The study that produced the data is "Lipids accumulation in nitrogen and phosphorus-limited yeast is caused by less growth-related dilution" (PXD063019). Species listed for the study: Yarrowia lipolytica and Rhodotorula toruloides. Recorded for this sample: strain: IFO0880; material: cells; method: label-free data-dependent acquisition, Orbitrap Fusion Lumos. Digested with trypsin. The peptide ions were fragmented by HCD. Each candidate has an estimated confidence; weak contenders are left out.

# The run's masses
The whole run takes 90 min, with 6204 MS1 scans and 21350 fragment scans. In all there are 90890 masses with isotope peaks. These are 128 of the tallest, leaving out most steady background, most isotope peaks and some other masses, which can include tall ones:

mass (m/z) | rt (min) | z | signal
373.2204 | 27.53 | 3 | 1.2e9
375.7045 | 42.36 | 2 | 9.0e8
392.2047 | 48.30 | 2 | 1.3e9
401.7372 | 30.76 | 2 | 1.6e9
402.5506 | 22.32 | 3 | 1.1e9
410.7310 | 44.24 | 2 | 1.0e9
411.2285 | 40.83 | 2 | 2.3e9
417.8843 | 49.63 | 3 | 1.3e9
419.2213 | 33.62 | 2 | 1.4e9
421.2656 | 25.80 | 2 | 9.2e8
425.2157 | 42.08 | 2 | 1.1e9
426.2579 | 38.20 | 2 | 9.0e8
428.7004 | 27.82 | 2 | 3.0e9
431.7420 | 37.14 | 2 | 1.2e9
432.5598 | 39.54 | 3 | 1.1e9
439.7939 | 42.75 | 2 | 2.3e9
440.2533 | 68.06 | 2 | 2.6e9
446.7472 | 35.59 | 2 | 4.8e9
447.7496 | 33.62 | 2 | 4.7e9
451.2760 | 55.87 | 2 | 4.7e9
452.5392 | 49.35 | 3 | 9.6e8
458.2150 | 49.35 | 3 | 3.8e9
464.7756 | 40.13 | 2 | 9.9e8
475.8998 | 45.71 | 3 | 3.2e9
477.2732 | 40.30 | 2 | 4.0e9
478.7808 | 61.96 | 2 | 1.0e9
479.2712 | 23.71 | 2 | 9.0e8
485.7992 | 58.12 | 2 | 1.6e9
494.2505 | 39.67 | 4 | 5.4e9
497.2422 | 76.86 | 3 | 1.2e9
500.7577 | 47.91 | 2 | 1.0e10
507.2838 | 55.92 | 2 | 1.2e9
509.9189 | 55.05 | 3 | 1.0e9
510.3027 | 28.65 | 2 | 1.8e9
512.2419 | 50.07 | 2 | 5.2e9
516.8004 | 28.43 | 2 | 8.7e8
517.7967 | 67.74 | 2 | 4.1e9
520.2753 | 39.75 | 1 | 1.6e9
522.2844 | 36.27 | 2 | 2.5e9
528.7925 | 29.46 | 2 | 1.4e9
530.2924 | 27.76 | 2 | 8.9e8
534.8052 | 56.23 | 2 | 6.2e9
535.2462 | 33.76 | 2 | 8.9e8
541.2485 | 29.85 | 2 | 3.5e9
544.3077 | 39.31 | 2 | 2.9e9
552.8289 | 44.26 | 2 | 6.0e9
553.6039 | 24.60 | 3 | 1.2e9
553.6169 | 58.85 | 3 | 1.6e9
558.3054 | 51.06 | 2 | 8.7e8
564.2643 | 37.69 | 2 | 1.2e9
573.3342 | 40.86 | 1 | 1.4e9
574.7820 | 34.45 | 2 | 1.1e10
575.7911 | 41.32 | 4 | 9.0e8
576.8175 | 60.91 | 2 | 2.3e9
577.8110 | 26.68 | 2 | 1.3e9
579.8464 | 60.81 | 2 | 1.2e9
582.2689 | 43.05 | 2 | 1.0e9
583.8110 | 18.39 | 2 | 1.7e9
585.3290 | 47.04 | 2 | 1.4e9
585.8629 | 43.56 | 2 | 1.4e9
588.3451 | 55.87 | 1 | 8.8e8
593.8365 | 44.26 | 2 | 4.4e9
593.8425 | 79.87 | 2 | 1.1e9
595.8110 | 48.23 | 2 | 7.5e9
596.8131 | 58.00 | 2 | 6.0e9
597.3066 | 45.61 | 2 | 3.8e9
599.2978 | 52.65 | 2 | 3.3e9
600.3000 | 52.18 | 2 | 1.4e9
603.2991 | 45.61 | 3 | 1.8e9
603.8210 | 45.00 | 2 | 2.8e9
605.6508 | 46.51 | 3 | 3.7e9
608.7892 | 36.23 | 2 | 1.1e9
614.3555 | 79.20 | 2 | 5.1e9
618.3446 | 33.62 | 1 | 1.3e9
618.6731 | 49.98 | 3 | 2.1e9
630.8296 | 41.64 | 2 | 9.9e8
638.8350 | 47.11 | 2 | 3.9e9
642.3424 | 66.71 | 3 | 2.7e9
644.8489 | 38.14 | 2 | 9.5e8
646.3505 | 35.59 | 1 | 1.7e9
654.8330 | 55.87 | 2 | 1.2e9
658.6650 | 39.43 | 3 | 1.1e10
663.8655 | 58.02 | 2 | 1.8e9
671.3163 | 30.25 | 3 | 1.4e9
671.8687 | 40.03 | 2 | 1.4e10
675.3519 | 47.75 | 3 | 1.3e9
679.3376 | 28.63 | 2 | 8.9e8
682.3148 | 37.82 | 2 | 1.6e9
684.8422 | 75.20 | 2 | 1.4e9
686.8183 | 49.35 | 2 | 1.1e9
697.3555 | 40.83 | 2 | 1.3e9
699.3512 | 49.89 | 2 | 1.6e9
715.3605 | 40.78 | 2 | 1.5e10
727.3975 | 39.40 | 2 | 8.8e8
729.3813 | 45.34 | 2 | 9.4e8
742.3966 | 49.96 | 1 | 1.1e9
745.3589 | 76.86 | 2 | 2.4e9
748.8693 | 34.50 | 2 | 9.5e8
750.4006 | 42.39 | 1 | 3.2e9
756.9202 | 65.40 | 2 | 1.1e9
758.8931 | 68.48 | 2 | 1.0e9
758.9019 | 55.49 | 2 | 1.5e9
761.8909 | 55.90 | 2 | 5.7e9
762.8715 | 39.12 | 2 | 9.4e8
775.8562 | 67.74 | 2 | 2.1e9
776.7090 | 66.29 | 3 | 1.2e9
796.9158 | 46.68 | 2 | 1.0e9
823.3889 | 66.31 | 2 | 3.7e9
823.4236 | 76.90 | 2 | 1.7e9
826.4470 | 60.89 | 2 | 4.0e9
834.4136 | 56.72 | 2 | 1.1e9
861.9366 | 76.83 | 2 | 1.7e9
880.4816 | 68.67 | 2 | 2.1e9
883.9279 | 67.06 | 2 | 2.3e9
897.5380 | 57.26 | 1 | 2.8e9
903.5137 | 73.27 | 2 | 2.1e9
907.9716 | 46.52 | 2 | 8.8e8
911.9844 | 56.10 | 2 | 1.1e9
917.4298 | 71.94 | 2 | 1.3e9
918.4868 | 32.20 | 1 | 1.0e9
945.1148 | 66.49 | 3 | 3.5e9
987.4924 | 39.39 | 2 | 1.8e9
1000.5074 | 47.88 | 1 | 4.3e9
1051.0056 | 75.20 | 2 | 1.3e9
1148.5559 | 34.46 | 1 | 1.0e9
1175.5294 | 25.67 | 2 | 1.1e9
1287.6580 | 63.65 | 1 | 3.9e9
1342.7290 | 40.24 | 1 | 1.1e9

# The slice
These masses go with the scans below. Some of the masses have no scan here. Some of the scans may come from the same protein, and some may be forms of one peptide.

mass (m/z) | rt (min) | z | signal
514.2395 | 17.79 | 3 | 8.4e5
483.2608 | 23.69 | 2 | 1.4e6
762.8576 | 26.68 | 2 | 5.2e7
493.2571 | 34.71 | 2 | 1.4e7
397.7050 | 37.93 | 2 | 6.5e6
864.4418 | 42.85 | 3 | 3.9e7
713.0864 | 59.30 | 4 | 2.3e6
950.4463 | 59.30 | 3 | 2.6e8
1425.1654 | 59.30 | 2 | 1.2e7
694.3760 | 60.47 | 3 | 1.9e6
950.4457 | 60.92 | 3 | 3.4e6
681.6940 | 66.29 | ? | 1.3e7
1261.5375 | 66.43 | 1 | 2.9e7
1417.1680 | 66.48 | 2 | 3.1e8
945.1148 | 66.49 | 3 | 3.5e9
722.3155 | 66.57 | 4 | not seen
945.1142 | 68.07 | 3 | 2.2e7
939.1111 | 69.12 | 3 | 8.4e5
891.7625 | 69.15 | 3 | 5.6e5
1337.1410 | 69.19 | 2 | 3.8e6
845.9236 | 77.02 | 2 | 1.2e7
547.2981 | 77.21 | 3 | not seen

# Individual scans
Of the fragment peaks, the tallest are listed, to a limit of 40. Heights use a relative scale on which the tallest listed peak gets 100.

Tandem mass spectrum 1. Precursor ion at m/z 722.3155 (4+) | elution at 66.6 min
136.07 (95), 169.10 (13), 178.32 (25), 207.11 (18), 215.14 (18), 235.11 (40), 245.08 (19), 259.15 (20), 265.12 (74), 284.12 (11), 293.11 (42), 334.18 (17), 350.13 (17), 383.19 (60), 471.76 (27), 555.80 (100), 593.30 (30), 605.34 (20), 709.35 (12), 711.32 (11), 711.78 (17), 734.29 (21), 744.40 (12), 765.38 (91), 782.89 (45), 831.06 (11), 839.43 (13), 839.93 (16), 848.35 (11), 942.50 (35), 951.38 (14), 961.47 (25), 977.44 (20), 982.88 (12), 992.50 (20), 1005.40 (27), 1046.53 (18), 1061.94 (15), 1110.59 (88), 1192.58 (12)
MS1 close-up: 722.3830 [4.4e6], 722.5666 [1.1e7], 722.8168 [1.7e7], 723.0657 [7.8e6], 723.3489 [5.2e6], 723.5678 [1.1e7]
Identified fragments:
765.38 → y7
383.19 → y7(2+)
992.50 → y10
1192.58 → y12
293.11 → b2
350.13 → b3
265.12 → a2
284.12 → PAD internal
136.07 → Imm-Y
Candidates, best first: {"YEGIQLEHVETNPMAEGGLPADYTAK plus an iron(III) ion in place of three protons (+52.911 Da), site not determined": "toss-up, 40%", "anything else": "toss-up, 60%"}

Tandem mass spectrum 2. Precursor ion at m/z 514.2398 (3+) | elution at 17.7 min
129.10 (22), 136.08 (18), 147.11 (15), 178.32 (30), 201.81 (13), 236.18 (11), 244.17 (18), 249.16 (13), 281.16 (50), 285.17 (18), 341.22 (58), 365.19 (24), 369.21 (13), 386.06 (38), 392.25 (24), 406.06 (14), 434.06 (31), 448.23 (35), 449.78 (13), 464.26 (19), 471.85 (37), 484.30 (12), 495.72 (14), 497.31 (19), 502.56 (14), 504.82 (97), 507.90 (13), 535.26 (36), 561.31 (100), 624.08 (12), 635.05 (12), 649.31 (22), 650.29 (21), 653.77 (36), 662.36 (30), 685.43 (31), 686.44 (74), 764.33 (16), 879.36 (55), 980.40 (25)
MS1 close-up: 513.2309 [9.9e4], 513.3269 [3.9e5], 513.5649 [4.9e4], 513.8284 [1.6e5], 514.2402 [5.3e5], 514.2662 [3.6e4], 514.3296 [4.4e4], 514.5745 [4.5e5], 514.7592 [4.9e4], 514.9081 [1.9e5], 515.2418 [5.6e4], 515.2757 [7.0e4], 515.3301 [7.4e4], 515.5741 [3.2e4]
Identified fragments:
147.11 → y1
365.19 → y3
464.26 → y4
561.31 → y5
281.16 → y5(2+)
662.36 → y6
285.17 → b2
448.23 → b3
535.26 → b4
650.29 → b5
764.33 → b6
879.36 → b7
980.40 → b8
129.10 → y1-H2O
249.16 → y5-CH4SO(2+)
369.21 → TPVA internal
136.08 → Imm-Y
Candidates, best first: {"RQYSN[Deamidated]NDTPVAM[Oxidation]K": "likely, 70%", "RQYSNN[Deamidated]DTPVAM[Oxidation]K": "long shot, 30%"}
The site of the modification is ambiguous.

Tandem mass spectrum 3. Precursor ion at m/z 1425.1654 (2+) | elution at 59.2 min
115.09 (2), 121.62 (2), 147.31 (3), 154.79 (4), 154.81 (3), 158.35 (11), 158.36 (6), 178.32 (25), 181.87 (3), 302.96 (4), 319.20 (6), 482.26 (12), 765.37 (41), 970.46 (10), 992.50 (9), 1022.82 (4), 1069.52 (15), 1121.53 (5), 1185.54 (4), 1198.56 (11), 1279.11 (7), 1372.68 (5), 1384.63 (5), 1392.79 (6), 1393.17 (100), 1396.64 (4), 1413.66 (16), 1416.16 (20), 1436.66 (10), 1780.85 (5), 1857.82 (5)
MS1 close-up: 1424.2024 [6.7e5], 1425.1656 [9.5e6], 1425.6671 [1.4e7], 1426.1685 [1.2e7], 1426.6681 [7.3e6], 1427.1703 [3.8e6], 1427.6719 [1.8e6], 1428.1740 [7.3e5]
Identified fragments:
319.20 → y3
482.26 → y4
765.37 → y7
992.50 → y10
1121.53 → y11
1436.66 → y14
1279.11 → y24(2+)
970.46 → b8
1069.52 → b9
1198.56 → b10
1413.66 → b12
1857.82 → b16
1185.54 → y22-NH3(2+)
1396.64 → b12-NH3
1393.17 → p-CH4SO(2+)
1416.16 → p-H2O(2+)
Candidates, best first: {"YEGIQLEHVETNPM[Oxidation]AEGGLPADYTAK": "very likely, 90%"}

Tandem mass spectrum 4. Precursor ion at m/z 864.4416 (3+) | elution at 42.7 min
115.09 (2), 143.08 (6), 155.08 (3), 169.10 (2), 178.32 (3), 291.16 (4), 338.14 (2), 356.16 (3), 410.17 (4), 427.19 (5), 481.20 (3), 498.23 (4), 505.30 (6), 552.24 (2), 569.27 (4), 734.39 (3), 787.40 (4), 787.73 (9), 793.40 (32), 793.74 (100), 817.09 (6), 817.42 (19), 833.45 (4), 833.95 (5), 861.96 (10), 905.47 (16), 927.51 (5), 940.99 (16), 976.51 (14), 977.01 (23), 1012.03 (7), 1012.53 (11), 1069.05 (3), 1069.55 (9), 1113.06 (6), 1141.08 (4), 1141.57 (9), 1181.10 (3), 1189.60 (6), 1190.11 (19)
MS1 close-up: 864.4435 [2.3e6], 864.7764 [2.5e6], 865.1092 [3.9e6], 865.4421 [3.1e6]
Identified fragments:
291.16 → y3
505.30 → y5
927.51 → y9
734.39 → y15(2+)
833.45 → y17(2+)
861.96 → y18(2+)
905.47 → y19(2+)
940.99 → y20(2+)
976.51 → y21(2+)
1012.03 → y22(2+)
1069.05 → y23(2+)
1141.08 → y25(2+)
1189.60 → y26(2+)
793.40 → y26(3+)
817.09 → y27(3+)
143.08 → b2
569.27 → b7
1181.10 → y26-NH3(2+)
552.24 → b7-NH3
115.09 → a2
356.16 → PGSN internal
427.19 → PGSNA internal
498.23 → PGSNAA internal
833.95 → y17(2+) 13C
977.01 → y21(2+) 13C
1012.53 → y22(2+) 13C
1141.57 → y25(2+) 13C
Candidates, best first: {"AAAPGSNAAASGPTGAAGQRPPLDTIGSK": "near certain, 99%"}

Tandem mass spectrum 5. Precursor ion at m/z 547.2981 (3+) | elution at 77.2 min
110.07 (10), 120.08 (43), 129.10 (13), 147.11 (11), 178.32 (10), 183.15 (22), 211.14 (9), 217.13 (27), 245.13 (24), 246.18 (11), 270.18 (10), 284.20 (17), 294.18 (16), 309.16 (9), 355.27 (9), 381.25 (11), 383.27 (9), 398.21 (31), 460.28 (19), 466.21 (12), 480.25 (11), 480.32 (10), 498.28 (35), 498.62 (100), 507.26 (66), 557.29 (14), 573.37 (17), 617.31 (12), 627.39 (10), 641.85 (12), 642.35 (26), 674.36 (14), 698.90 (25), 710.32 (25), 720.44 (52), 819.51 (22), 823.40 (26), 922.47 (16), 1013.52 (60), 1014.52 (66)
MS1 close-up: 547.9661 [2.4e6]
Identified fragments:
147.11 → y1
294.18 → y2
480.25 → y4
617.31 → y5
309.16 → y5(2+)
1013.52 → y9
507.26 → y9(2+)
641.85 → y12(2+)
498.28 → y14(3+)
245.13 → b2
627.39 → b6
129.10 → y1-H2O
217.13 → a2
270.18 → GLV internal
284.20 → LGL internal
381.25 → PLGL internal
383.27 → LGLV internal
480.32 → PLGLV internal
110.07 → Imm-H
120.08 → Imm-F
1014.52 → y9 13C
Candidates, best first: {"FPLGLVPGLEHGEFK": "near certain, 99%"}

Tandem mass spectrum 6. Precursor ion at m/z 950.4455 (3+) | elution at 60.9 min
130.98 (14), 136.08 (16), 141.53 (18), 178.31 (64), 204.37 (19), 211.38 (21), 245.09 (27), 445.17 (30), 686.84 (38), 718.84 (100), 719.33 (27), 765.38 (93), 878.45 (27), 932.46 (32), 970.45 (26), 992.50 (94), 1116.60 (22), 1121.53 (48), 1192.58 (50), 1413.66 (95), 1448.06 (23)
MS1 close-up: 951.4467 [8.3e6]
Same neutral mass as scan 3, in a different charge state, but 2 min later. The peaks in common include scan 3's b8, b12, y7, y10 and y11.
Identified fragments:
765.38 → y7
878.45 → y8
992.50 → y10
1121.53 → y11
1192.58 → y12
718.84 → y14(2+)
970.45 → b8
1413.66 → b12
245.09 → PM[Oxidation] internal
445.17 → PM[Oxidation]AE internal
136.08 → Imm-Y
Candidates, best first: {"YEGIQLEHVETNPM[Oxidation]AEGGLPADYTAK": "very likely, 90%"}

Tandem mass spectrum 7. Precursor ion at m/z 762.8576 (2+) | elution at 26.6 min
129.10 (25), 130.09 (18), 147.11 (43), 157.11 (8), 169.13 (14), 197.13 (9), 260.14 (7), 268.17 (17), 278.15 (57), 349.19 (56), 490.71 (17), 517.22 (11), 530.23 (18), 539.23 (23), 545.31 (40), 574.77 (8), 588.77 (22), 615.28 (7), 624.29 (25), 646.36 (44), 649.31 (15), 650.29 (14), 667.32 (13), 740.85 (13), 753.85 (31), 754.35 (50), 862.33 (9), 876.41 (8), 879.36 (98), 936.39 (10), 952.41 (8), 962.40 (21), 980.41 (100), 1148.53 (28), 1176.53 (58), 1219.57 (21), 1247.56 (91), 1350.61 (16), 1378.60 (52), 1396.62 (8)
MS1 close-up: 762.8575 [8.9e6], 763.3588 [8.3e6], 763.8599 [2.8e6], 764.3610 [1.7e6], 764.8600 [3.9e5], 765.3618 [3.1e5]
Identified fragments:
147.11 → y1
278.15 → y2
349.19 → y3
545.31 → y5
646.36 → y6
876.41 → y8
649.31 → b5
879.36 → b7
980.41 → b8
490.71 → b8(2+)
539.23 → b9(2+)
1176.53 → b10
588.77 → b10(2+)
1247.56 → b11
624.29 → b11(2+)
1378.60 → b12
129.10 → y1-H2O
130.09 → y1-NH3
260.14 → y2-H2O
1350.61 → y12-H2O
862.33 → b7-NH3
962.40 → b8-H2O
530.23 → b9-H2O(2+)
615.28 → b11-H2O(2+)
952.41 → a8
1148.53 → a10
1219.57 → a11
753.85 → p-H2O(2+)
754.35 → p-NH3(2+)
169.13 → PV-CO internal
197.13 → PV internal
268.17 → PVA internal
Candidates, best first: {"RQYSNN[Deamidated]DTPVAMK": "toss-up, 40%", "RQYSN[Deamidated]NDTPVAMK": "long shot, 35%", "RQ[Deamidated]YSNNDTPVAMK": "long shot, 15%"}
The site of the modification is ambiguous.

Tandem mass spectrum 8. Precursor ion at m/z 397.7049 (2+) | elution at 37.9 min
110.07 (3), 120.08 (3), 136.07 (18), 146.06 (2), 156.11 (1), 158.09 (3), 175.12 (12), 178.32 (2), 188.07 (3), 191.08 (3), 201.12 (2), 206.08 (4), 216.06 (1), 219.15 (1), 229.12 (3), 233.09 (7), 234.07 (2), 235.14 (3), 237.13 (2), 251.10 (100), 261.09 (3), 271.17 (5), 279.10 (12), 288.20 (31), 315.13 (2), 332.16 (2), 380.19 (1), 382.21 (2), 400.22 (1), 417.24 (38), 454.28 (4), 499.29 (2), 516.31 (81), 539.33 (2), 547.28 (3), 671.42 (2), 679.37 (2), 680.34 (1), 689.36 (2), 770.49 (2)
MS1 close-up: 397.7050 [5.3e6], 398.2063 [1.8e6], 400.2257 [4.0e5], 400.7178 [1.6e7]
Identified fragments: -
Candidates, best first: not identified

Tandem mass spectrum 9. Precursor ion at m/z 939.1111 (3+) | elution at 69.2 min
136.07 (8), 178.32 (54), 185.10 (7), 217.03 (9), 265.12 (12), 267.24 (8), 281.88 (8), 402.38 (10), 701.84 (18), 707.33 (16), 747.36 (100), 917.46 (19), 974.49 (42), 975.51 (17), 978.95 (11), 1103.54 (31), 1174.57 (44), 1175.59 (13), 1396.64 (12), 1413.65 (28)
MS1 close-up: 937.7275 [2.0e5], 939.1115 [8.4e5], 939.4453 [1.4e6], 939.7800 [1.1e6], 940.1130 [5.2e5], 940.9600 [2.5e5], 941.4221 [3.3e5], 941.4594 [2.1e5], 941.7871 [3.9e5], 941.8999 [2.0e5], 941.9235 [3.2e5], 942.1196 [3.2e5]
Identified fragments:
747.36 → y7
917.46 → y9
974.49 → y10
1103.54 → y11
1174.57 → y12
701.84 → y14(2+)
1413.65 → b12
707.33 → b12(2+)
1396.64 → b12-NH3
265.12 → a2
136.07 → Imm-Y
Candidates, best first: {"YEGIQLEHVETNPMAEGGLPADYT[Dehydrated]AK": "long shot, 20%", "YEGIQLEHVETNPMAEGGLPAD[Dehydrated]YTAK": "long shot, 15%", "anything else": "likely, 65%"}
The site of the modification is ambiguous.

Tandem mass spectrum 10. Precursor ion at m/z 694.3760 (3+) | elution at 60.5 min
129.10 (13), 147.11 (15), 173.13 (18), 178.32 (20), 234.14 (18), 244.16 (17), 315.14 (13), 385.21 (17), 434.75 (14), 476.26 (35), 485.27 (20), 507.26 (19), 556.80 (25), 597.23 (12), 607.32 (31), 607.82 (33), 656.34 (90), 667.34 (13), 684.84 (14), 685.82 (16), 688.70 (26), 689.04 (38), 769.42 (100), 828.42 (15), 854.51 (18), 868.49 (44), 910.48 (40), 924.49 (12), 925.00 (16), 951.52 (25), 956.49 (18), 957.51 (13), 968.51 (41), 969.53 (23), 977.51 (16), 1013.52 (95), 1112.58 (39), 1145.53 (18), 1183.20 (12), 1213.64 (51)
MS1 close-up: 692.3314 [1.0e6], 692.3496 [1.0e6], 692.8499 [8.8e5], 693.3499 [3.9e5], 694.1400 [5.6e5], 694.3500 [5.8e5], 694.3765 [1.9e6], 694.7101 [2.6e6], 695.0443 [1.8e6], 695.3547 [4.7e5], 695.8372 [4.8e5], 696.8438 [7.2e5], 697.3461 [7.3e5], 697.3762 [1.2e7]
Identified fragments:
147.11 → y1
234.14 → y2
828.42 → y6
956.49 → y7
1013.52 → y8
507.26 → y8(2+)
1112.58 → y9
556.80 → y9(2+)
1213.64 → y10
607.32 → y10(2+)
656.34 → b6
769.42 → b7
385.21 → b7(2+)
868.49 → b8
434.75 → b8(2+)
969.53 → b9
485.27 → b9(2+)
924.49 → b16(2+)
129.10 → y1-H2O
951.52 → b9-H2O
476.26 → b9-H2O(2+)
688.70 → p-NH3(3+)
607.82 → y10(2+) 13C
689.04 → p-NH3(3+) 13C
925.00 → b16(2+) 13C
Candidates, best first: {"RVEVGDIVTVGQC[Nethylmaleimide]RPLSK": "near certain, 99%"}

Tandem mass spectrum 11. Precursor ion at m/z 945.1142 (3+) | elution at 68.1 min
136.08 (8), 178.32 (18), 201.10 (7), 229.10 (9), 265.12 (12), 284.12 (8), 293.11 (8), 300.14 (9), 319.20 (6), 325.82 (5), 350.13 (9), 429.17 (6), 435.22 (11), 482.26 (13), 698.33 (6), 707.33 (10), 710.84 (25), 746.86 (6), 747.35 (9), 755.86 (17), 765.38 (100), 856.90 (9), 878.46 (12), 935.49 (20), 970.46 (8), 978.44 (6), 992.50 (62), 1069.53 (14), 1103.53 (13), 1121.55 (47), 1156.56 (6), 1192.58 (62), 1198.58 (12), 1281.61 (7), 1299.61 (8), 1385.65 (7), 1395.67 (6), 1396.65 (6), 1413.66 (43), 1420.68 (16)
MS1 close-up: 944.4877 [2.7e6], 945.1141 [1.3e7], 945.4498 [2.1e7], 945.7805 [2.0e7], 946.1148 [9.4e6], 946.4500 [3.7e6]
Relative to scan 6, this peptide measures about 15.99 Da lighter. Recurring here: scan 6's b8, b12, y7, y8, y10, y11 and y12. Moved by the same mass, divided by the ion's charge: that scan's y14(2+) to 710.84.
Identified fragments:
319.20 → y3
482.26 → y4
765.38 → y7
878.46 → y8
935.49 → y9
992.50 → y10
1121.55 → y11
1192.58 → y12
1420.68 → y14
710.84 → y14(2+)
293.11 → b2
350.13 → b3
970.46 → b8
1069.53 → b9
1198.58 → b10
1299.61 → b11
1413.66 → b12
707.33 → b12(2+)
755.86 → b13(2+)
856.90 → b15(2+)
978.44 → b18(2+)
1103.53 → y11-H2O
1281.61 → b11-H2O
1395.67 → b12-H2O
1396.65 → b12-NH3
698.33 → b12-H2O(2+)
746.86 → b13-H2O(2+)
747.35 → b13-NH3(2+)
265.12 → a2
201.10 → PM-CO internal
229.10 → PM internal
284.12 → PAD internal
300.14 → PMA internal
136.08 → Imm-Y
Candidates, best first: {"YEGIQLEHVETNPMAEGGLPADYTAK": "near certain, 99%"}

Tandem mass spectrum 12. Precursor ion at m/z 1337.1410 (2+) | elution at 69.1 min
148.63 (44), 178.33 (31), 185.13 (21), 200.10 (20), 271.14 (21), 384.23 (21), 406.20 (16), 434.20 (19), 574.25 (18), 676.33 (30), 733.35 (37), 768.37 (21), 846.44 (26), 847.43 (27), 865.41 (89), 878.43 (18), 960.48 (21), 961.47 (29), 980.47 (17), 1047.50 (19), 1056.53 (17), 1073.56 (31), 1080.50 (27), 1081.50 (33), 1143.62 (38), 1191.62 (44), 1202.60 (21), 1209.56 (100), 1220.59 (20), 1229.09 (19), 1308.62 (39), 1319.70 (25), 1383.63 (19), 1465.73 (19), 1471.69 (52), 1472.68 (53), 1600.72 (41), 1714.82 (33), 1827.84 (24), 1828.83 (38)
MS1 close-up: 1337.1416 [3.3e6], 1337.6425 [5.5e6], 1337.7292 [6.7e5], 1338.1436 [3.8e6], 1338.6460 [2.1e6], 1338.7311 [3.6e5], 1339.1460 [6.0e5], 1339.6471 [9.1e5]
Identified fragments:
768.37 → y9
865.41 → y10
1080.50 → y12
1209.56 → y13
1308.62 → y14
1471.69 → y15
1600.72 → y16
1827.84 → y18
185.13 → b2
384.23 → b4
676.33 → b6
733.35 → b7
846.44 → b8
960.48 → b9
1073.56 → b10
1202.60 → b11
200.10 → y3-H2O
961.47 → y11-H2O
1056.53 → b10-NH3
271.14 → AAQ internal
434.20 → AAQY internal
1081.50 → y12 13C
1828.83 → y18 13C
Candidates, best first: {"IAAQYEGLNLEYVETNPHAEGGVGAA": "near certain, 99%"}

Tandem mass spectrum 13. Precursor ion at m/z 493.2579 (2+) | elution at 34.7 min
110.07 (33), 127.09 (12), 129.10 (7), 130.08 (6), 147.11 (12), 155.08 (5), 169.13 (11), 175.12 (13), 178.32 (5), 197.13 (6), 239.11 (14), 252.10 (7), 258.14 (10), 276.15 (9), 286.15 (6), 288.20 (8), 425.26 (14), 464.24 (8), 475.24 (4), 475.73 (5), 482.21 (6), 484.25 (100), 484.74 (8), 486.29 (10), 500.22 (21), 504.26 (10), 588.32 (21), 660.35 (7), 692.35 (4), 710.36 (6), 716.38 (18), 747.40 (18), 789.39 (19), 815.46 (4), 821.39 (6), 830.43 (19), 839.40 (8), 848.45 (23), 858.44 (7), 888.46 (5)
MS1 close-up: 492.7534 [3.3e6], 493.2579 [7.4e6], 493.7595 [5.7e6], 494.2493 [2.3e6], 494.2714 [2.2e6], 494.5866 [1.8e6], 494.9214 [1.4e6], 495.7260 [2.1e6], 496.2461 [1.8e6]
Identified fragments:
147.11 → y1
276.15 → y2
486.29 → y4
747.40 → y6
848.45 → y7
239.11 → b2
500.22 → b4
710.36 → b6
839.40 → b7
129.10 → y1-H2O
130.08 → y1-NH3
258.14 → y2-H2O
482.21 → b4-H2O
692.35 → b6-H2O
821.39 → b7-H2O
484.25 → p-H2O(2+)
484.74 → p-NH3(2+)
110.07 → Imm-H
Candidates, best first: {"HTFNPLEK": "near certain, 99%"}

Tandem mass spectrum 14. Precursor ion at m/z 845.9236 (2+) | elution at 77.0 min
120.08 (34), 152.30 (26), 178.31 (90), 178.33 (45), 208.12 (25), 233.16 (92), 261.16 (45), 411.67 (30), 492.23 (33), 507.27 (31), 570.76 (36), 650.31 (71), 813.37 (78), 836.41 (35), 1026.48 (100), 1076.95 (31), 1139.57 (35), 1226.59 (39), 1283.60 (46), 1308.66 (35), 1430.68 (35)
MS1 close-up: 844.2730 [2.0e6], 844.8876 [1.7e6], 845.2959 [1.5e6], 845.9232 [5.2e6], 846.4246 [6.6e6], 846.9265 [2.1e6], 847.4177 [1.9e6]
Identified fragments:
650.31 → y7
813.37 → y8
1026.48 → y10
1139.57 → y11
1226.59 → y12
1283.60 → y13
1430.68 → y14
261.16 → b2
233.16 → a2
120.08 → Imm-F
Candidates, best first: {"FLFGSLNVYGTSGNSK": "very likely, 90%"}

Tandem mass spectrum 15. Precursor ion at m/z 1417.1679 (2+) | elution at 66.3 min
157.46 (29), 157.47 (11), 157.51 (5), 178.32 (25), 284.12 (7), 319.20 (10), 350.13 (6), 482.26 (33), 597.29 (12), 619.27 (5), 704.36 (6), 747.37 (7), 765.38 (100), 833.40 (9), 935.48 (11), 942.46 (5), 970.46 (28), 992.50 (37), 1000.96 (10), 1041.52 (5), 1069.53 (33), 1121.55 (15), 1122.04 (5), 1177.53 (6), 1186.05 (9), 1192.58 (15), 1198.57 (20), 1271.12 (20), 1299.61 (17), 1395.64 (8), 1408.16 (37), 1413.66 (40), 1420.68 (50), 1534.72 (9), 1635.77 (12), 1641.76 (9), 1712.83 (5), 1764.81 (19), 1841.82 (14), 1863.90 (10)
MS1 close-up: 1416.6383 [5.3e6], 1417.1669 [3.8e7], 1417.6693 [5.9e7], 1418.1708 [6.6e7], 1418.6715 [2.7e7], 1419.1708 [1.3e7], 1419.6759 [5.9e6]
Same neutral mass as scan 11, at another charge, but 2 min earlier. Recurring here: that scan's y3, y4, y7, y9, y10, y11, y12 and y14.
Identified fragments:
319.20 → y3
482.26 → y4
597.29 → y5
765.38 → y7
935.48 → y9
992.50 → y10
1121.55 → y11
1192.58 → y12
1420.68 → y14
1534.72 → y15
1635.77 → y16
1764.81 → y17
1863.90 → y18
1000.96 → y19(2+)
1122.04 → y21(2+)
1186.05 → y22(2+)
1271.12 → y24(2+)
350.13 → b3
704.36 → b6
833.40 → b7
970.46 → b8
1069.53 → b9
1198.57 → b10
1299.61 → b11
1413.66 → b12
1641.76 → b14
1841.82 → b16
747.37 → y7-H2O
1177.53 → y22-NH3(2+)
1395.64 → b12-H2O
942.46 → a8
1408.16 → p-H2O(2+)
284.12 → PAD internal
619.27 → PADYTA internal
Candidates, best first: {"YEGIQLEHVETNPMAEGGLPADYTAK": "near certain, 99%"}

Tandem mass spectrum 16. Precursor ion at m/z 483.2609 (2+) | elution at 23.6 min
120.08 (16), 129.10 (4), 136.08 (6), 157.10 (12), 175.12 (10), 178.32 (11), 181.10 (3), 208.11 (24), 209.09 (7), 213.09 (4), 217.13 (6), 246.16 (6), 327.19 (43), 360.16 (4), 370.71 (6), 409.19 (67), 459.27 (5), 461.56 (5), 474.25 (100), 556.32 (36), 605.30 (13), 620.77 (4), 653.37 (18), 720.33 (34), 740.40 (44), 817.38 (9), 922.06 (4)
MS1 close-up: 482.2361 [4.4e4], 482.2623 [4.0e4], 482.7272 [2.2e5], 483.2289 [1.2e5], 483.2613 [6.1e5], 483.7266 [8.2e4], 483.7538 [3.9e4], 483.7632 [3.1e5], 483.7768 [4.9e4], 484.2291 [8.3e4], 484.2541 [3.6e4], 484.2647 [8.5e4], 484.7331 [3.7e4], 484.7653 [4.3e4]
Identified fragments:
175.12 → y1
246.16 → y2
459.27 → y4
556.32 → y5
653.37 → y6
327.19 → y6(2+)
740.40 → y7
370.71 → y7(2+)
208.11 → b2-H2O
209.09 → b2-NH3
474.25 → p-H2O(2+)
Candidates, best first: {"QPSPPNVAR": "near certain, 99%"}

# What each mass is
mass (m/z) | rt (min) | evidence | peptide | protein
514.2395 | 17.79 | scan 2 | RQYSN[Deamidated]NDTPVAM[Oxidation]K (site uncertain) | a variant or close relative of Elongation factor 1-gamma 1 (A0A0K3CL51)
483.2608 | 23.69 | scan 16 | QPSPPNVAR | Uncharacterized protein (A0A0K3CF81)
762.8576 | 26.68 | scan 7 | RQYSNN[Deamidated]DTPVAMK (site uncertain) | a variant or close relative of Elongation factor 1-gamma 1 (A0A0K3CL51)
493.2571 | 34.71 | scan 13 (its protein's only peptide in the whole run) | HTFNPLEK | FGENESH: predicted gene_2.396 protein (A0A0K3CDX4) (rests on one peptide)
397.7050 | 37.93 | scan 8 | unknown | -
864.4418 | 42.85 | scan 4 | AAAPGSNAAASGPTGAAGQRPPLDTIGSK | Uncharacterized protein (A0A0K3CF81)
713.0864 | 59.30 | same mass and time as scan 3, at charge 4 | YEGIQLEHVETNPM[Oxidation]AEGGLPADYTAK | a variant or close relative of Elongation factor 1-gamma 1 (A0A0K3CL51)
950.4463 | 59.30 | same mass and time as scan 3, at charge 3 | YEGIQLEHVETNPM[Oxidation]AEGGLPADYTAK | a variant or close relative of Elongation factor 1-gamma 1 (A0A0K3CL51)
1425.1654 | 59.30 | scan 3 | YEGIQLEHVETNPM[Oxidation]AEGGLPADYTAK | a variant or close relative of Elongation factor 1-gamma 1 (A0A0K3CL51)
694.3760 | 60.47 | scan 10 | RVEVGDIVTVGQC[Nethylmaleimide]RPLSK | Small ribosomal subunit protein uS17 (A0A2T0AA83)
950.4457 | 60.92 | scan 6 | YEGIQLEHVETNPM[Oxidation]AEGGLPADYTAK | a variant or close relative of Elongation factor 1-gamma 1 (A0A0K3CL51)
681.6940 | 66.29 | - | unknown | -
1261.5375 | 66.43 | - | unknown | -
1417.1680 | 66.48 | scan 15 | YEGIQLEHVETNPMAEGGLPADYTAK | a variant or close relative of Elongation factor 1-gamma 1 (A0A0K3CL51)
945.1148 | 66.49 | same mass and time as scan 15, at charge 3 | YEGIQLEHVETNPMAEGGLPADYTAK | a variant or close relative of Elongation factor 1-gamma 1 (A0A0K3CL51)
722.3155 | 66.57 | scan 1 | YEGIQLEHVETNPMAEGGLPADYTAK plus an iron(III) ion in place of three protons (+52.911 Da), site not determined (only a guess) | a variant or close relative of Elongation factor 1-gamma 1 (A0A0K3CL51), if the peptide is right
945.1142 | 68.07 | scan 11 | YEGIQLEHVETNPMAEGGLPADYTAK | a variant or close relative of Elongation factor 1-gamma 1 (A0A0K3CL51)
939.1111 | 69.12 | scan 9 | YEGIQLEHVETNPMAEGGLPADYT[Dehydrated]AK (only a guess) | a variant or close relative of Elongation factor 1-gamma 1 (A0A0K3CL51), if the peptide is right
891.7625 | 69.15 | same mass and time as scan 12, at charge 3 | IAAQYEGLNLEYVETNPHAEGGVGAA | Elongation factor 1-gamma 1 (A0A0K3CL51)
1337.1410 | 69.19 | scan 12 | IAAQYEGLNLEYVETNPHAEGGVGAA | Elongation factor 1-gamma 1 (A0A0K3CL51)
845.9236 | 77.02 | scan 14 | FLFGSLNVYGTSGNSK | Elongation factor 1-gamma 1 (A0A0K3CL51)
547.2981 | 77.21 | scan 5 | FPLGLVPGLEHGEFK | Elongation factor 1-gamma 1 (A0A0K3CL51)

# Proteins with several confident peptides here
- Scans 2, 3, 5, 6, 7, 11, 12, 14 and 15: 5 peptides of Elongation factor 1-gamma 1 (FGENESH: predicted gene_11.40, A0A0K3CL51) or of its close relatives. Scans 1 and 9 may belong here too.
- Scans 4 and 16: 2 peptides of Uncharacterized protein (FGENESH: predicted gene_8.75, A0A0K3CF81). These scans cover residues 934-942 and 996-1024 of its 1235 residues.